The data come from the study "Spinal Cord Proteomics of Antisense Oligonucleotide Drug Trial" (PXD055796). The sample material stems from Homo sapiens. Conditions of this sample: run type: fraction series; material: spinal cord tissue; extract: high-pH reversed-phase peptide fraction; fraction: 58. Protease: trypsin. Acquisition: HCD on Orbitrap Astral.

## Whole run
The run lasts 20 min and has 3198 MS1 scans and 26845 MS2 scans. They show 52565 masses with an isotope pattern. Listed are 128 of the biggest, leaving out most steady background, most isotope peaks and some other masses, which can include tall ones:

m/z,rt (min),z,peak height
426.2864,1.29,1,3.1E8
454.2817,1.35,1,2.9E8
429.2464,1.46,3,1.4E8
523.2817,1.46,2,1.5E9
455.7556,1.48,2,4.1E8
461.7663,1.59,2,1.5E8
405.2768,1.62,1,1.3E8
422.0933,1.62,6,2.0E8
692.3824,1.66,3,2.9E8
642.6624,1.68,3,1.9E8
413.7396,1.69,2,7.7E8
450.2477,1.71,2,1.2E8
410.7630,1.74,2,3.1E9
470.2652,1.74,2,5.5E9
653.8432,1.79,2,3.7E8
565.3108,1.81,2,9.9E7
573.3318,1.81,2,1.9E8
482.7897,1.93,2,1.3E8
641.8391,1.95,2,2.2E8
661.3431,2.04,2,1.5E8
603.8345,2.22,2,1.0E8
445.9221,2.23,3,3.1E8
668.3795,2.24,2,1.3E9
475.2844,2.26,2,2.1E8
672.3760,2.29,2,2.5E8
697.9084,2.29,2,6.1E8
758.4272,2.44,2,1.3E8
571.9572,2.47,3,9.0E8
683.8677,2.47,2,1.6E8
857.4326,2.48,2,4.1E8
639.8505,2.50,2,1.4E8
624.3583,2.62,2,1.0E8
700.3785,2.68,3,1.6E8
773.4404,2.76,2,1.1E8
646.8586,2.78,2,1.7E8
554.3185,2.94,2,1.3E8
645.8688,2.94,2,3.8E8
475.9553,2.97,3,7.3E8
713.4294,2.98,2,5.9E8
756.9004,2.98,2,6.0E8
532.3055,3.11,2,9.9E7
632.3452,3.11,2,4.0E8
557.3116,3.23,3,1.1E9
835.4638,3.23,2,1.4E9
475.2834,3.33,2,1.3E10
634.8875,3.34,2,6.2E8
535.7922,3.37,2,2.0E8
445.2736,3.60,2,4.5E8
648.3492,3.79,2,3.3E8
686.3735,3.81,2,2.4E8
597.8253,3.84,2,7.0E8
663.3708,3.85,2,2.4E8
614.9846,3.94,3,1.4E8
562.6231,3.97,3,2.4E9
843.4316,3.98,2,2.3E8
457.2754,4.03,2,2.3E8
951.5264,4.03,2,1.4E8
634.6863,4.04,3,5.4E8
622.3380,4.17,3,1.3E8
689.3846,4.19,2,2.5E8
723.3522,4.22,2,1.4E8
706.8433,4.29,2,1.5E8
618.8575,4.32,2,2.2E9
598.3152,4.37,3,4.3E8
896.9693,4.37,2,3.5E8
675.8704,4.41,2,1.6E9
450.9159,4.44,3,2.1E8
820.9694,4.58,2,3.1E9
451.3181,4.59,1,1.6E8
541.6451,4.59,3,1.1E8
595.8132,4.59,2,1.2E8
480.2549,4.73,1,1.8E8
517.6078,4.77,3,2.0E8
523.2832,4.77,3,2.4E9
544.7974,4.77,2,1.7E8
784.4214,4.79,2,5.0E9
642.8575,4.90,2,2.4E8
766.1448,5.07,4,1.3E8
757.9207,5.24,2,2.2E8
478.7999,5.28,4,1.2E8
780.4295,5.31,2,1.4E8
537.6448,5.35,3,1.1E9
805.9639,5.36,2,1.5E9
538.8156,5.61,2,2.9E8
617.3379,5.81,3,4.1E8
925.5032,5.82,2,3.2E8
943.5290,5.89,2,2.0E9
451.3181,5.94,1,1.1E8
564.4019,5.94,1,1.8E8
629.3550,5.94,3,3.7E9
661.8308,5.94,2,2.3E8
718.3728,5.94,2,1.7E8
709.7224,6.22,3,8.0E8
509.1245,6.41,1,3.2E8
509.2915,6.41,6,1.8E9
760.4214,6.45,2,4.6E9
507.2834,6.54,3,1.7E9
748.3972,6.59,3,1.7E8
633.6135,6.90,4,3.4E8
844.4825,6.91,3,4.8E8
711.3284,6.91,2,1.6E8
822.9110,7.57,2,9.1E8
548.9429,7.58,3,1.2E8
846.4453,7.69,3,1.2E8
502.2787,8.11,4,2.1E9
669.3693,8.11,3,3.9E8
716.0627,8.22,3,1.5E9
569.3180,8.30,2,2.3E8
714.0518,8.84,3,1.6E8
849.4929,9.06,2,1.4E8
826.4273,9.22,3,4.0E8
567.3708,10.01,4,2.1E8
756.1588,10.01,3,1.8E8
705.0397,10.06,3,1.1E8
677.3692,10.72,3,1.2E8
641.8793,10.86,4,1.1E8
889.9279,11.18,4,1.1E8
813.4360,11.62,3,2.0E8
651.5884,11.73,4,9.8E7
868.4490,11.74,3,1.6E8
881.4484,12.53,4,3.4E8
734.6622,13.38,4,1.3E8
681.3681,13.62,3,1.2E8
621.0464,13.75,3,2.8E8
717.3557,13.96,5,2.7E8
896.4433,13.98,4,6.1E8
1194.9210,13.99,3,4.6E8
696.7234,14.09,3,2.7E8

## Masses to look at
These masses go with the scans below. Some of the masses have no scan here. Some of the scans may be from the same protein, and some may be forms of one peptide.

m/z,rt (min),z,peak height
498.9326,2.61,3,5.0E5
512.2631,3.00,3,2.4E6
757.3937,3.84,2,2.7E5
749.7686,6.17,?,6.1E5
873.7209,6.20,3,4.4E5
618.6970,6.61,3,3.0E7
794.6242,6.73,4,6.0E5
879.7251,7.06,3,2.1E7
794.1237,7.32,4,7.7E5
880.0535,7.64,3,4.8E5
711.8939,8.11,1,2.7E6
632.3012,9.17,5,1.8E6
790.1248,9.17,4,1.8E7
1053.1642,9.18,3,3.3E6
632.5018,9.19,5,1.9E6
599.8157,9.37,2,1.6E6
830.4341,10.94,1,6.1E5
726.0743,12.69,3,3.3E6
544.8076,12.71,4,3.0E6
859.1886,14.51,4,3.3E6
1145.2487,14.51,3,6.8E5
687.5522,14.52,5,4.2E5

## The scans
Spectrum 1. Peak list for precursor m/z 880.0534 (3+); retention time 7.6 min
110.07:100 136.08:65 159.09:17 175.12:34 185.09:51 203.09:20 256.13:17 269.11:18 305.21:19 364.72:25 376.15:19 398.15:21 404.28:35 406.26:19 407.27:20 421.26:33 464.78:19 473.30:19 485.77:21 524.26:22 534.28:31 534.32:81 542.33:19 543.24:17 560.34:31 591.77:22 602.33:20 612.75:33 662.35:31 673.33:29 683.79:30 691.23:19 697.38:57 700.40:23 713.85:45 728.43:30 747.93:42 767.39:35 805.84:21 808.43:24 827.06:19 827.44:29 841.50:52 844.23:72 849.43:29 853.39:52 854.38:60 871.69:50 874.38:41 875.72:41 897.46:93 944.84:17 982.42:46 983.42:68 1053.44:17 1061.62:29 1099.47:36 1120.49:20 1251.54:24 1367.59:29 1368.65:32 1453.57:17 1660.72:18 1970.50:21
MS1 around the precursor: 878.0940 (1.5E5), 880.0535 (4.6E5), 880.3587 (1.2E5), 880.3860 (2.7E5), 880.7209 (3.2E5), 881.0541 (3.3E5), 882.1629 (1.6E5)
Peak identities: no assignments
Leading candidate: no reliable match

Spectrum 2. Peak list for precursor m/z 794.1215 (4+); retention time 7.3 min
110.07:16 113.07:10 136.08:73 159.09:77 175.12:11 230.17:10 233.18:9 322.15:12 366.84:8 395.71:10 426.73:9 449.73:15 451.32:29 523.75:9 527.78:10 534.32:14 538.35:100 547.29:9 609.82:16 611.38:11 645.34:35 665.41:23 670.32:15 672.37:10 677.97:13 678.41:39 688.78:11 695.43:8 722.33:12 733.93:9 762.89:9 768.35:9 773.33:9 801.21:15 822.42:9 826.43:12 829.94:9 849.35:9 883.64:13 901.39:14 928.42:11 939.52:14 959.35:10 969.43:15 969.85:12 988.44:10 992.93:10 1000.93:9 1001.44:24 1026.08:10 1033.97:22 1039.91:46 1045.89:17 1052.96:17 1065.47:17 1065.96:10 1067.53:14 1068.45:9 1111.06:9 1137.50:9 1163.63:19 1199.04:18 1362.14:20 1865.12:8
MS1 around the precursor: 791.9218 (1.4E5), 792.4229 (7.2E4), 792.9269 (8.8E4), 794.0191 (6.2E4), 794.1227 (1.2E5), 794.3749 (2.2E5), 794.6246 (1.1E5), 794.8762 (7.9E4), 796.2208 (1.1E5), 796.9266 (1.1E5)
Peak identities:
ion	m/z
y1	451.32
y2	538.35
y3	695.43
b2	534.32
b4	826.43
b15^2	1000.93
b16^2	1065.47
y3-NH3	678.41
H immonium	110.07
Y immonium	136.08
W immonium	159.09
Leading candidate: (tmtpro)-TQYEAM(ox)ASSNMHEAEEWYR(cit)SK(tmtpro) (25%); alternatively (tmtpro)-TQYEAM(ox)ASSN(deam)MHEAEEWYRSK(tmtpro) (15%); alternatively (tmtpro)-TQYEAMASSN(deam)M(ox)HEAEEWYRSK(tmtpro) (10%); alternatively other (50%)
The doubt is over which residue is modified.

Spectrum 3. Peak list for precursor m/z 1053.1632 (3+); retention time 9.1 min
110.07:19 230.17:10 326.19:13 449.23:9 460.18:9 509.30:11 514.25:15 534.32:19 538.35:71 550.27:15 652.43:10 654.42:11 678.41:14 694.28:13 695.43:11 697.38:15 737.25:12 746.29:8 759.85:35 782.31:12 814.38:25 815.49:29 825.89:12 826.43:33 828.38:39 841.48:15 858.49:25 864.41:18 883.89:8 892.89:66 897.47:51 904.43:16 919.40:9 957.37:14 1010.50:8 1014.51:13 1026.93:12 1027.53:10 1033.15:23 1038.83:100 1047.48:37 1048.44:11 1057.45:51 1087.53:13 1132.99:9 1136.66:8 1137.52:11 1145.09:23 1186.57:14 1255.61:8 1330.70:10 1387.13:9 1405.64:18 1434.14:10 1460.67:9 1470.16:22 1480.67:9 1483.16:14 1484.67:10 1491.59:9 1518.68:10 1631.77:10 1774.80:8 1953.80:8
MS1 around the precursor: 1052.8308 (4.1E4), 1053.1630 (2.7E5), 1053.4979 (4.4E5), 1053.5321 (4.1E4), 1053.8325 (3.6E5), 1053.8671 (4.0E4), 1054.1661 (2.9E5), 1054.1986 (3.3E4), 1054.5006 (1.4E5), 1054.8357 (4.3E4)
Peak identities:
ion	m/z
y2	538.35
b2	534.32
b3	697.38
b4	826.43
b5	897.47
b8	1186.57
b11	1518.68
b12^2	828.38
b13^2	892.89
b16^2	1057.45
b6-H2O	1010.50
b9-H2O	1255.61
b13-H2O^2	883.89
b14-H2O^2	919.40
b16-H2O^2	1048.44
H immonium	110.07
Leading candidate: (tmtpro)-TQYEAMASSNMHEAEEWYRSK(tmtpro) as its M+1 isotope (85%); alternatively (tmtpro)-TQYEAMASSN(deam)MHEAEEWYRSK(tmtpro) (5%)
The 1 Da shift has two readings: isotope or deamidation.

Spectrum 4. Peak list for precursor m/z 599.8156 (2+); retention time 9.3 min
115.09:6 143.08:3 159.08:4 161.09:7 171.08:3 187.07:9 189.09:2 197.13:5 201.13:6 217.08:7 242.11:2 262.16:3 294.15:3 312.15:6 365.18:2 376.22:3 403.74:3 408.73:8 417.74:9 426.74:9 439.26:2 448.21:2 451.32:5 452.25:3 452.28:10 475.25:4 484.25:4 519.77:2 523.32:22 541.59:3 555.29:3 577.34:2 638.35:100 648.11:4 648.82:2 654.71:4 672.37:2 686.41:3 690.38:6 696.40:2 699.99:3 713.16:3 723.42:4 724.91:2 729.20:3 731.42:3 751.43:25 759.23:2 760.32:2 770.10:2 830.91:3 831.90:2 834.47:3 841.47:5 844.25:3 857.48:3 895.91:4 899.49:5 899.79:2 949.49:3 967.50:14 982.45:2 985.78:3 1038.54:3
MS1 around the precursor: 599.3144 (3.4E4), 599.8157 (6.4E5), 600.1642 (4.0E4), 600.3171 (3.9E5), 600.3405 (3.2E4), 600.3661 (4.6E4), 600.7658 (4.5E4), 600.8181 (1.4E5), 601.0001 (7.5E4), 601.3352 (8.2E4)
Peak identities:
ion	m/z
y2	161.09
y5	448.21
b1	452.28
b2	523.32
b3	638.35
b4	751.43
b6	967.50
b7	1038.54
y2-H2O	143.08
b5-H2O	834.47
b6-H2O	949.49
internal-AD-CO	159.08
internal-AD	187.07
internal-TD-CO	189.09
internal-TD	217.08
Leading candidate: (tmtpro)-FADLTDAAA (99%)

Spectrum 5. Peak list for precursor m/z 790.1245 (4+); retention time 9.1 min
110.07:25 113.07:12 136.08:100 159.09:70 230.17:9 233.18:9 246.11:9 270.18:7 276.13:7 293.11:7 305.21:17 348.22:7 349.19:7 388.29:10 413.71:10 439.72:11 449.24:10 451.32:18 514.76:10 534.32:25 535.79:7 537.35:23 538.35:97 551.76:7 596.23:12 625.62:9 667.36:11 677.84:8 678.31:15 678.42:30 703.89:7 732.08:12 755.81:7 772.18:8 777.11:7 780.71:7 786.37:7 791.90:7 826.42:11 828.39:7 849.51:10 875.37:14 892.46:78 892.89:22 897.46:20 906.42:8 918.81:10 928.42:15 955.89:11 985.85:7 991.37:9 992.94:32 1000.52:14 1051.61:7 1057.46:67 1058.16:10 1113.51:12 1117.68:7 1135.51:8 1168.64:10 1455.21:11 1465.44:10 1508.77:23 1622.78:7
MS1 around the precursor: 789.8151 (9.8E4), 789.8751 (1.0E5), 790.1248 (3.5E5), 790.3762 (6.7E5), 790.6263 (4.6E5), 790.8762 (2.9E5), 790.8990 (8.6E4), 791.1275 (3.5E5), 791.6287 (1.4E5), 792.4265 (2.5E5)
Peak identities:
ion	m/z
y1	451.32
y2	538.35
b2	534.32
b4	826.42
b5	897.46
b13^2	892.89
b14^2	928.42
b15^2	992.94
b16^2	1057.46
internal-ASS	246.11
internal-YE	293.11
H immonium	110.07
Y immonium	136.08
W immonium	159.09
cleaved tag	305.21
Leading candidate: (tmtpro)-TQYEAMASSNMHEAEEWYRSK(tmtpro) as its M+1 isotope (85%); alternatively other (15%)

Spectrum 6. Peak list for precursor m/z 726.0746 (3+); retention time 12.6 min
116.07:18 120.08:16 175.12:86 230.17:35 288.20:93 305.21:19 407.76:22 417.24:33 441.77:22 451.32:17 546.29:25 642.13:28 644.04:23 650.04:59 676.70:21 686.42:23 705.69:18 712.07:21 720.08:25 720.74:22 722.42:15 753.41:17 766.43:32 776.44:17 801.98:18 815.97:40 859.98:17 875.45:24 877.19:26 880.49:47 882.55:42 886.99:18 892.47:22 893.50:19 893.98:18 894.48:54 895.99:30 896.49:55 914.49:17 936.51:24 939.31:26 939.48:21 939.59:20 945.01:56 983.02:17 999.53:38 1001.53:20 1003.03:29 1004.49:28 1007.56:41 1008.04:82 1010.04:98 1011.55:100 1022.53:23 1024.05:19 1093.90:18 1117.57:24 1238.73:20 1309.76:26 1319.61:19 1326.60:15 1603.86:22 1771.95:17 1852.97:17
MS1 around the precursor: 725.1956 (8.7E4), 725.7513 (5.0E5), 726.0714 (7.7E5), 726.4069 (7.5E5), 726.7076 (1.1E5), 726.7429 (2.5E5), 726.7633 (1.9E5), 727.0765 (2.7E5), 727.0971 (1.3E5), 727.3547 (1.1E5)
Peak identities:
ion	m/z
y1	175.12
y2	288.20
y3	417.24
y4	546.29
y7	875.45
y8	1004.49
y9	1117.57
y13^3	650.04
b11^2	815.97
b12^2	880.49
b13^2	945.01
y10-H2O^2	766.43
precursor-H2O^3	720.08
cleaved tag	305.21
Leading candidate: LDLERK(tmtpro)IESLEEEIR (99%)

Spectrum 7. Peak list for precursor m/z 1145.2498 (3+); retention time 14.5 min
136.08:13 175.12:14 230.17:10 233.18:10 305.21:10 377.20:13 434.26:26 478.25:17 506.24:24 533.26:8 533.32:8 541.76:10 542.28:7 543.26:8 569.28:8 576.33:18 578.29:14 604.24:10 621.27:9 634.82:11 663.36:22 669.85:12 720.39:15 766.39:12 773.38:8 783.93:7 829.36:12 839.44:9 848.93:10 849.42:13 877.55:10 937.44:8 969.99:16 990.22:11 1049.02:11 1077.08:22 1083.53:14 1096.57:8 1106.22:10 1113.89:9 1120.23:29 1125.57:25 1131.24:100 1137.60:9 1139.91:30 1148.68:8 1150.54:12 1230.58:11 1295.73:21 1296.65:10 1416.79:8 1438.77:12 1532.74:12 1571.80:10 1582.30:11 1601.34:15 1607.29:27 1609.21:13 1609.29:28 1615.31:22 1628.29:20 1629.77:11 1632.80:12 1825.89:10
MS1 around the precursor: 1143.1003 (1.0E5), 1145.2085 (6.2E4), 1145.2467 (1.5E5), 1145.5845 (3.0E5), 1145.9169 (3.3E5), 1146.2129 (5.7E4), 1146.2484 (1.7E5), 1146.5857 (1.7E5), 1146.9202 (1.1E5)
Peak identities:
ion	m/z
y1	175.12
y3	377.20
y4	506.24
y5	621.27
y10	1438.77
y12^2	848.93
y13	1825.89
y14^2	969.99
b1	434.26
b3	576.33
b4	663.36
b7	1083.53
y5-NH3	604.24
Y immonium	136.08
Leading candidate: (tmtpro)-EAASYQEALAR(cit)LEEEGQSLK(tmtpro)DEMAR (95%)

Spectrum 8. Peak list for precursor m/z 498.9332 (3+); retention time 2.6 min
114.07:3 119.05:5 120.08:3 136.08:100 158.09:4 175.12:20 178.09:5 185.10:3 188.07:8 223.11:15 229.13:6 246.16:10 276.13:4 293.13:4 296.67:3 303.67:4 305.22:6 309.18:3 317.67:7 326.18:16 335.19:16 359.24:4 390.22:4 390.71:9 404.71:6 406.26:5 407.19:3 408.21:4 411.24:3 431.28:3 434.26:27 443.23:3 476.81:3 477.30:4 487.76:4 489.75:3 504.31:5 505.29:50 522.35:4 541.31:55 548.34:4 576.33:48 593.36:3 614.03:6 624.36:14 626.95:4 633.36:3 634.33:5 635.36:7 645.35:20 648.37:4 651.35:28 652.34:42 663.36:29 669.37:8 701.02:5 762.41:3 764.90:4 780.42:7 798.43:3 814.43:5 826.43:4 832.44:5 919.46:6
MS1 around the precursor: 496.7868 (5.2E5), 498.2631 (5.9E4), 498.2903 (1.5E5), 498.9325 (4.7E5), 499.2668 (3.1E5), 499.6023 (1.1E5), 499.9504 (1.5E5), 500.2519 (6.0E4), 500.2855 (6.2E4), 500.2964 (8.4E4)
Compared with scan 7, the neutral mass is about 1938.95 Da lighter. The peaks in common include that scan's b1, b3, b4 and y1.
Peak identities:
ion	m/z
y1	175.12
y2	246.16
y3	359.24
y5	541.31
y6	669.37
y6^2	335.19
y7	832.44
y8	919.46
b1	434.26
b2	505.29
b3	576.33
b4	663.36
b5	826.43
y1-NH3	158.09
y2-NH3	229.13
y6-H2O	651.35
y6-NH3	652.34
y6-H2O^2	326.18
y7-H2O	814.43
y7-NH3^2	408.21
b4-H2O	645.35
a1	406.26
a2	477.30
a3	548.34
a4	635.36
a5	798.43
Y immonium	136.08
Leading candidate: (tmtpro)-EAASYQE(-h2o)ALAR (90%)

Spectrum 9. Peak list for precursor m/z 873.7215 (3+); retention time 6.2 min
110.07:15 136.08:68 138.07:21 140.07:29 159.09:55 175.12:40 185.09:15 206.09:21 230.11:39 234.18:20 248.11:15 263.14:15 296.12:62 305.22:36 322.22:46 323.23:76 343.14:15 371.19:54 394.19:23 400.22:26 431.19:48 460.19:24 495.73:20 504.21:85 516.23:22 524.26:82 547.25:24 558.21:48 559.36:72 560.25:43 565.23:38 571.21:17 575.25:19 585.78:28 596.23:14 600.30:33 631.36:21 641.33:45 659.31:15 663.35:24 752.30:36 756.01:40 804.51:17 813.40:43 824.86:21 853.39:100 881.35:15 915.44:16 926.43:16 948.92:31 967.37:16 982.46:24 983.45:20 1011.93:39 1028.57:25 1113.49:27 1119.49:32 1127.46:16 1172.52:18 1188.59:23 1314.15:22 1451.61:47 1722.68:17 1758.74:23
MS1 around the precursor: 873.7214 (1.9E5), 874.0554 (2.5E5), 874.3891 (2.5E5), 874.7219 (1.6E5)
Peak identities: no assignments
Leading candidate: not identified

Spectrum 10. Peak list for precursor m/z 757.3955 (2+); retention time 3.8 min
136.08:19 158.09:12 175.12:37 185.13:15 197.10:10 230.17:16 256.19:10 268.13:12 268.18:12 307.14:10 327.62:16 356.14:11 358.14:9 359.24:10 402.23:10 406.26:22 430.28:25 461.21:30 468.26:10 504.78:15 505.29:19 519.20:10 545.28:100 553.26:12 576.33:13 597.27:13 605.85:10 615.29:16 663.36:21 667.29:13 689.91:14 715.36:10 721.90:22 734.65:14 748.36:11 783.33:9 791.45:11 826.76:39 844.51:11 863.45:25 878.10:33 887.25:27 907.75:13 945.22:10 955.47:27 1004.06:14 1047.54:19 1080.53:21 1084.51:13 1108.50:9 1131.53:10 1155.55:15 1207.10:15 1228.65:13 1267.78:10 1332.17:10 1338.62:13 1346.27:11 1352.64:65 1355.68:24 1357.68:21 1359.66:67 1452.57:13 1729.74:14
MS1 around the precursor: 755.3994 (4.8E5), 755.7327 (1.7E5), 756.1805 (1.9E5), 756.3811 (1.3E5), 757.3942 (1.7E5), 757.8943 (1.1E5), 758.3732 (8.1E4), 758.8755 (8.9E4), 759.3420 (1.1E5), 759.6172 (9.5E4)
Relative to scan 7, this peptide measures about 1919.95 Da lighter. Shared peaks include scan 7's b3, b4 and y1.
Peak identities:
ion	m/z
y1	175.12
y3	359.24
y4	430.28
y10	1080.53
b2	505.29
b3	576.33
b4	663.36
b6	955.47
b7	1084.51
b8	1155.55
y1-NH3	158.09
a1	406.26
Y immonium	136.08
Leading candidate: (tmtpro)-EAASYQ(deam)EALAR (98%)

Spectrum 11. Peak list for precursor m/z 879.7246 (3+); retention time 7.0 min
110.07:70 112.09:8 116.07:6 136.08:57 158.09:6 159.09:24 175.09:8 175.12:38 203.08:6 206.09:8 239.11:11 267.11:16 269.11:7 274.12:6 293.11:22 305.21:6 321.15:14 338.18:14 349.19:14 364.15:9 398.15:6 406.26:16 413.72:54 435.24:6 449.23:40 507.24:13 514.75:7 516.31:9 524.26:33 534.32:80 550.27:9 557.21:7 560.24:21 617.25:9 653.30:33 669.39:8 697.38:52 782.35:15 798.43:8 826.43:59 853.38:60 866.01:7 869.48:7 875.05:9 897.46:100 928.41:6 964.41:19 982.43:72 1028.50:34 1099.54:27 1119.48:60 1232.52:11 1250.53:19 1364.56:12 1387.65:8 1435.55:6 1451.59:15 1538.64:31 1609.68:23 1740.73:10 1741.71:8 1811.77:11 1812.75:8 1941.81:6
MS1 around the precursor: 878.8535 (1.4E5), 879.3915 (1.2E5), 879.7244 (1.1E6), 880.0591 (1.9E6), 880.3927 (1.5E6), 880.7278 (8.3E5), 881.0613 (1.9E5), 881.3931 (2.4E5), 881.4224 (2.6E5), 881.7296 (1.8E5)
Peak identities:
ion	m/z
y1	175.12
y2	338.18
y3	524.26
y4	653.30
y5	782.35
y6	853.38
y7	982.43
y8	1119.48
y8^2	560.24
y9	1250.53
y10	1364.56
y11	1451.59
y12	1538.64
y13	1609.68
y14	1740.73
y15	1811.77
b1	406.26
b2	534.32
b3	697.38
b4	826.43
b5	897.46
b6	1028.50
b7	1099.54
b10	1387.65
b14^2	928.41
y1-NH3	158.09
y2-NH3	321.15
y3-NH3	507.24
y7-H2O	964.41
y9-H2O	1232.52
y9-NH3^2	617.25
b2-H2O	516.31
a3	669.39
a4	798.43
internal-AM-CO	175.09
internal-AM	203.08
internal-HE-CO	239.11
internal-HE	267.11
internal-MH	269.11
internal-AMA	274.12
internal-YE	293.11
internal-YEA	364.15
internal-MHE	398.15
H immonium	110.07
R-NH3 immonium	112.09
Y immonium	136.08
W immonium	159.09
cleaved tag	305.21
Leading candidate: (tmtpro)-TQYEAMASSNMHEAEEWYR (99%)

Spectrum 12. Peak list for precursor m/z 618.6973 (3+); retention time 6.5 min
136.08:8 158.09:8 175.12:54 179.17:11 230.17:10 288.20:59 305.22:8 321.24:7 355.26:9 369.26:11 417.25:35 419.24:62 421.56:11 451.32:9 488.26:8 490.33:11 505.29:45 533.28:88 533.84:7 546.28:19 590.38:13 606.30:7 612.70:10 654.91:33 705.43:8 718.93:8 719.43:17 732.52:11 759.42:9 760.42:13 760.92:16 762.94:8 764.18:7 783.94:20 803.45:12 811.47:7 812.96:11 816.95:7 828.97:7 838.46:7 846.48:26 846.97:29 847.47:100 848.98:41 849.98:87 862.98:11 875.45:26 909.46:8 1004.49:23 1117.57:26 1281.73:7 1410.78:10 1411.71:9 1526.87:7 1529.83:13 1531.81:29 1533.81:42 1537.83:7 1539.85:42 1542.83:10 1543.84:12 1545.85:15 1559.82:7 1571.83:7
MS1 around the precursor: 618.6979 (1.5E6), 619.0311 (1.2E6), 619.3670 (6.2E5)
Against scan 6, this peptide measures about 322.13 Da lighter. The peaks in common include scan 6's y1, y2, y3, y4, y7, y8 and y9. Moved by the same mass, divided by the ion's charge: scan 6's b11^2 to 654.91 (b6^2 here), b12^2 to 719.43 (b7^2 here), b13^2 to 783.94 (b8^2 here).
Peak identities:
ion	m/z
y1	175.12
y2	288.20
y3	417.25
y4	546.28
y7	875.45
y8	1004.49
y9	1117.57
b1^2	369.26
b3^2	490.33
b4^2	533.84
b5^2	590.38
b6^2	654.91
b7^2	719.43
b8^2	783.94
y1-NH3	158.09
precursor-H2O^3	612.70
Leading candidate: (tmtpro)-K(tmtpro)IESLEEEIR (99%)

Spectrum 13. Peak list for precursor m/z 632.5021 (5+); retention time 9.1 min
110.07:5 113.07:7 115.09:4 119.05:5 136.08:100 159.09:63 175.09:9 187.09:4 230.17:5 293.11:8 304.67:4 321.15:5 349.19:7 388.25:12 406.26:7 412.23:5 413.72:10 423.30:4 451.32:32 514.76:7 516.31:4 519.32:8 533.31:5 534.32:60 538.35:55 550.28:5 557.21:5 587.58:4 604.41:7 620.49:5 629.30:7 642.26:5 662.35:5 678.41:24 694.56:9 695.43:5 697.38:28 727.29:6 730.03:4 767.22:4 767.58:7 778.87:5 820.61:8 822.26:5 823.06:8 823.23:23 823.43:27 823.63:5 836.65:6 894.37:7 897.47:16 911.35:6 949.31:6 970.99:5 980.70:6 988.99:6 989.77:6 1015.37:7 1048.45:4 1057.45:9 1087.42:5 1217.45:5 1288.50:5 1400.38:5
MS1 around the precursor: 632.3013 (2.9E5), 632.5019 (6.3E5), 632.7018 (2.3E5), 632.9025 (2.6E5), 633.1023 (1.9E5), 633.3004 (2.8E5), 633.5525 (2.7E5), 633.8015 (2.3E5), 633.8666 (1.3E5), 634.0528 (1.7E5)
Peak identities:
ion	m/z
y1	451.32
y2	538.35
b1	406.26
b2	534.32
b3	697.38
b5	897.47
b2-H2O	516.31
internal-YE	293.11
H immonium	110.07
Y immonium	136.08
W immonium	159.09
Leading candidate: (tmtpro)-TQYEAMASSN(deam)MHEAEEWYRSK(tmtpro) as its M+1 isotope (75%); alternatively other (25%)

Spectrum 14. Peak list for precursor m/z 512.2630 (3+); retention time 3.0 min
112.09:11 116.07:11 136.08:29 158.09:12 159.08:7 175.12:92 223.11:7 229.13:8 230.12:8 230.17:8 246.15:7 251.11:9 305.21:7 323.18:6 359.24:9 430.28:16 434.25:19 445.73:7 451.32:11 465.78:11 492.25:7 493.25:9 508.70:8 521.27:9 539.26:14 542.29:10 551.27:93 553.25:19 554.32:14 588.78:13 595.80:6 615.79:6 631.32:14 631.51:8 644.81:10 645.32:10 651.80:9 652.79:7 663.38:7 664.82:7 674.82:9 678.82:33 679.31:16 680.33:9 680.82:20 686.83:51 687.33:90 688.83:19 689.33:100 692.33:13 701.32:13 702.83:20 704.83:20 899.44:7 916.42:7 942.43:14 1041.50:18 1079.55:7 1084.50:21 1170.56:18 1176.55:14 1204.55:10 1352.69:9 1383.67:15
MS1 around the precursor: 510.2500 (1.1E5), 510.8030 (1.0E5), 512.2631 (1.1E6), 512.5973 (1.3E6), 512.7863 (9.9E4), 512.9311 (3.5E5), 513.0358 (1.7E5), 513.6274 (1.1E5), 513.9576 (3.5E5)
Against scan 10, this peptide measures about 20.99 Da heavier. The peaks in common include scan 10's y1, y3 and y4. Shifted by that mass: scan 10's b8 to 1176.55.
Peak identities:
ion	m/z
y1	175.12
y2	246.15
y3	359.24
y4	430.28
y10^2	551.27
b1	434.25
b8	1176.55
y1-NH3	158.09
y2-NH3	229.13
y6-NH3	692.33
y8-NH3	942.43
y10-NH3	1084.50
R-NH3 immonium	112.09
Y immonium	136.08
cleaved tag	305.21
Leading candidate: (tmtpro)-EAASYQEALAR with a sodium ion in place of a proton (+21.982 Da) (unlocalised) (90%)

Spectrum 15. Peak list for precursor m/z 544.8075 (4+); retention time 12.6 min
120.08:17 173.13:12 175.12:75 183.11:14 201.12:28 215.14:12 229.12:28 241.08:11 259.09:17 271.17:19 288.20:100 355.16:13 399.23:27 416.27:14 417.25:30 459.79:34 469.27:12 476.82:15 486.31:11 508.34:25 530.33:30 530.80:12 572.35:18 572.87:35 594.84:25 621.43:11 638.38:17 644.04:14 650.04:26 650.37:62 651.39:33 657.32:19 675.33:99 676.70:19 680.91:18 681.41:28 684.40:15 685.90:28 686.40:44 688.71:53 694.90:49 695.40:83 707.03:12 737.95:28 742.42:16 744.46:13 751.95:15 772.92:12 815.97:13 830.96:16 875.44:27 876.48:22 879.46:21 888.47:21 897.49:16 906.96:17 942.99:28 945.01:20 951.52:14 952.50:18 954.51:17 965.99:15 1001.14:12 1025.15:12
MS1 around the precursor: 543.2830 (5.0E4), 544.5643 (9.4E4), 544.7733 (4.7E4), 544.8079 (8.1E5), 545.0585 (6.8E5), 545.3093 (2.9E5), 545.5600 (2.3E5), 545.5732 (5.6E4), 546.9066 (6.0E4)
The same neutral mass as scan 6, in a different charge state and at about the same time. Shared peaks include scan 6's b11^2, b13^2, y1, y2, y3, y7 and y13^3.
Peak identities:
ion	m/z
y1	175.12
y2	288.20
y3	417.25
y5	675.33
y7	875.44
y13^3	650.04
b2	229.12
b6^2	530.33
b8^2	651.39
b9^2	694.90
b11^2	815.97
b13^2	945.01
y2-NH3	271.17
y3-H2O	399.23
y5-H2O	657.32
b9-H2O^2	685.90
a2	201.12
internal-EE-H2O	241.08
internal-EE	259.09
b9-H2O^2 M+1	686.40
Leading candidate: LDLERK(tmtpro)IESLEEEIR (99%)

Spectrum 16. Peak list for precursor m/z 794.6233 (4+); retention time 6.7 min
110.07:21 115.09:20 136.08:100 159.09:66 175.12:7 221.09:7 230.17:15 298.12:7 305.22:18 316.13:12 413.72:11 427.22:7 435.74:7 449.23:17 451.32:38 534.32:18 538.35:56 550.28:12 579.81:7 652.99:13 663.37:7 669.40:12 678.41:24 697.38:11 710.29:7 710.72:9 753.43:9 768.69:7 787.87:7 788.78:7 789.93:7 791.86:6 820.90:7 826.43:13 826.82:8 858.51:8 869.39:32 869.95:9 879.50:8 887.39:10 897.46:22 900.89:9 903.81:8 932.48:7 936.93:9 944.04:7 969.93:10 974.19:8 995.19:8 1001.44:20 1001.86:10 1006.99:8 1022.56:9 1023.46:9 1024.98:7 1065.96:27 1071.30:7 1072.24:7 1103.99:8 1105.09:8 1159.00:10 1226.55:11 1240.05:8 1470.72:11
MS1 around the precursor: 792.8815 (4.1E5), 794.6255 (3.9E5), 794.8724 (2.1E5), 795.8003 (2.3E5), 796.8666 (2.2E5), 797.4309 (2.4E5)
Peak identities:
ion	m/z
y1	451.32
y2	538.35
b2	534.32
b3	697.38
b4	826.43
b5	897.46
b15^2	1001.44
b16^2	1065.96
b17^2	1159.00
a3	669.40
internal-EW-H2O	298.12
internal-EW	316.13
H immonium	110.07
Y immonium	136.08
W immonium	159.09
cleaved tag	305.22
Leading candidate: (tmtpro)-TQYEAMASSN(deam)M(ox)HEAEEWYRSK(tmtpro) as its M+2 isotope (70%); alternatively other (30%)

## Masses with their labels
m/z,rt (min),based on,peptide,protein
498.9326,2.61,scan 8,(tmtpro)-EAASYQE(-h2o)ALAR,GFAP
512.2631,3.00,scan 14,"(tmtpro)-EAASYQEALAR plus a sodium ion in place of a proton (+21.982 Da), site not determined",GFAP
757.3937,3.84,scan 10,(tmtpro)-EAASYQ(deam)EALAR,GFAP
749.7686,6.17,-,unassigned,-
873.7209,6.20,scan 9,unassigned,-
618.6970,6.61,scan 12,(tmtpro)-K(tmtpro)IESLEEEIR,GFAP
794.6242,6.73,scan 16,(tmtpro)-TQYEAMASSN(deam)M(ox)HEAEEWYRSK(tmtpro) as its M+2 isotope (uncertain),"GFAP, if the peptide is right"
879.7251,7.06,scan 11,(tmtpro)-TQYEAMASSNMHEAEEWYR,GFAP
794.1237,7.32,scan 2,(tmtpro)-TQYEAM(ox)ASSNMHEAEEWYR(cit)SK(tmtpro) (only a guess),"GFAP, if the peptide is right"
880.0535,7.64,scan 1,unassigned,-
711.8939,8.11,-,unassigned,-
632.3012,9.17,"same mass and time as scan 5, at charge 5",(tmtpro)-TQYEAMASSNMHEAEEWYRSK(tmtpro) as its M+1 isotope,GFAP
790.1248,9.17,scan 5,(tmtpro)-TQYEAMASSNMHEAEEWYRSK(tmtpro) as its M+1 isotope,GFAP
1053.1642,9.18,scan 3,(tmtpro)-TQYEAMASSNMHEAEEWYRSK(tmtpro) as its M+1 isotope,GFAP
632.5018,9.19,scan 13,(tmtpro)-TQYEAMASSN(deam)MHEAEEWYRSK(tmtpro) as its M+1 isotope (uncertain),"GFAP, if the peptide is right"
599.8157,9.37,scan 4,(tmtpro)-FADLTDAAA,GFAP
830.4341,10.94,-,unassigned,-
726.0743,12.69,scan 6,LDLERK(tmtpro)IESLEEEIR,GFAP
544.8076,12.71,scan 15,LDLERK(tmtpro)IESLEEEIR,GFAP
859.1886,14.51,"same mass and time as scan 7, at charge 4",(tmtpro)-EAASYQEALAR(cit)LEEEGQSLK(tmtpro)DEMAR,GFAP
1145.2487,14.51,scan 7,(tmtpro)-EAASYQEALAR(cit)LEEEGQSLK(tmtpro)DEMAR,GFAP
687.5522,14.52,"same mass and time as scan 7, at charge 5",(tmtpro)-EAASYQEALAR(cit)LEEEGQSLK(tmtpro)DEMAR,GFAP

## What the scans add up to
- Scans 3, 4, 5, 6, 7, 8, 10, 11, 12, 14 and 15: 7 peptides of Glial fibrillary acidic protein (GFAP, P14136). These scans cover residues 184-198, 240-269 and 320-344 of its 432 residues. Scans 2, 13 and 16 may belong here too.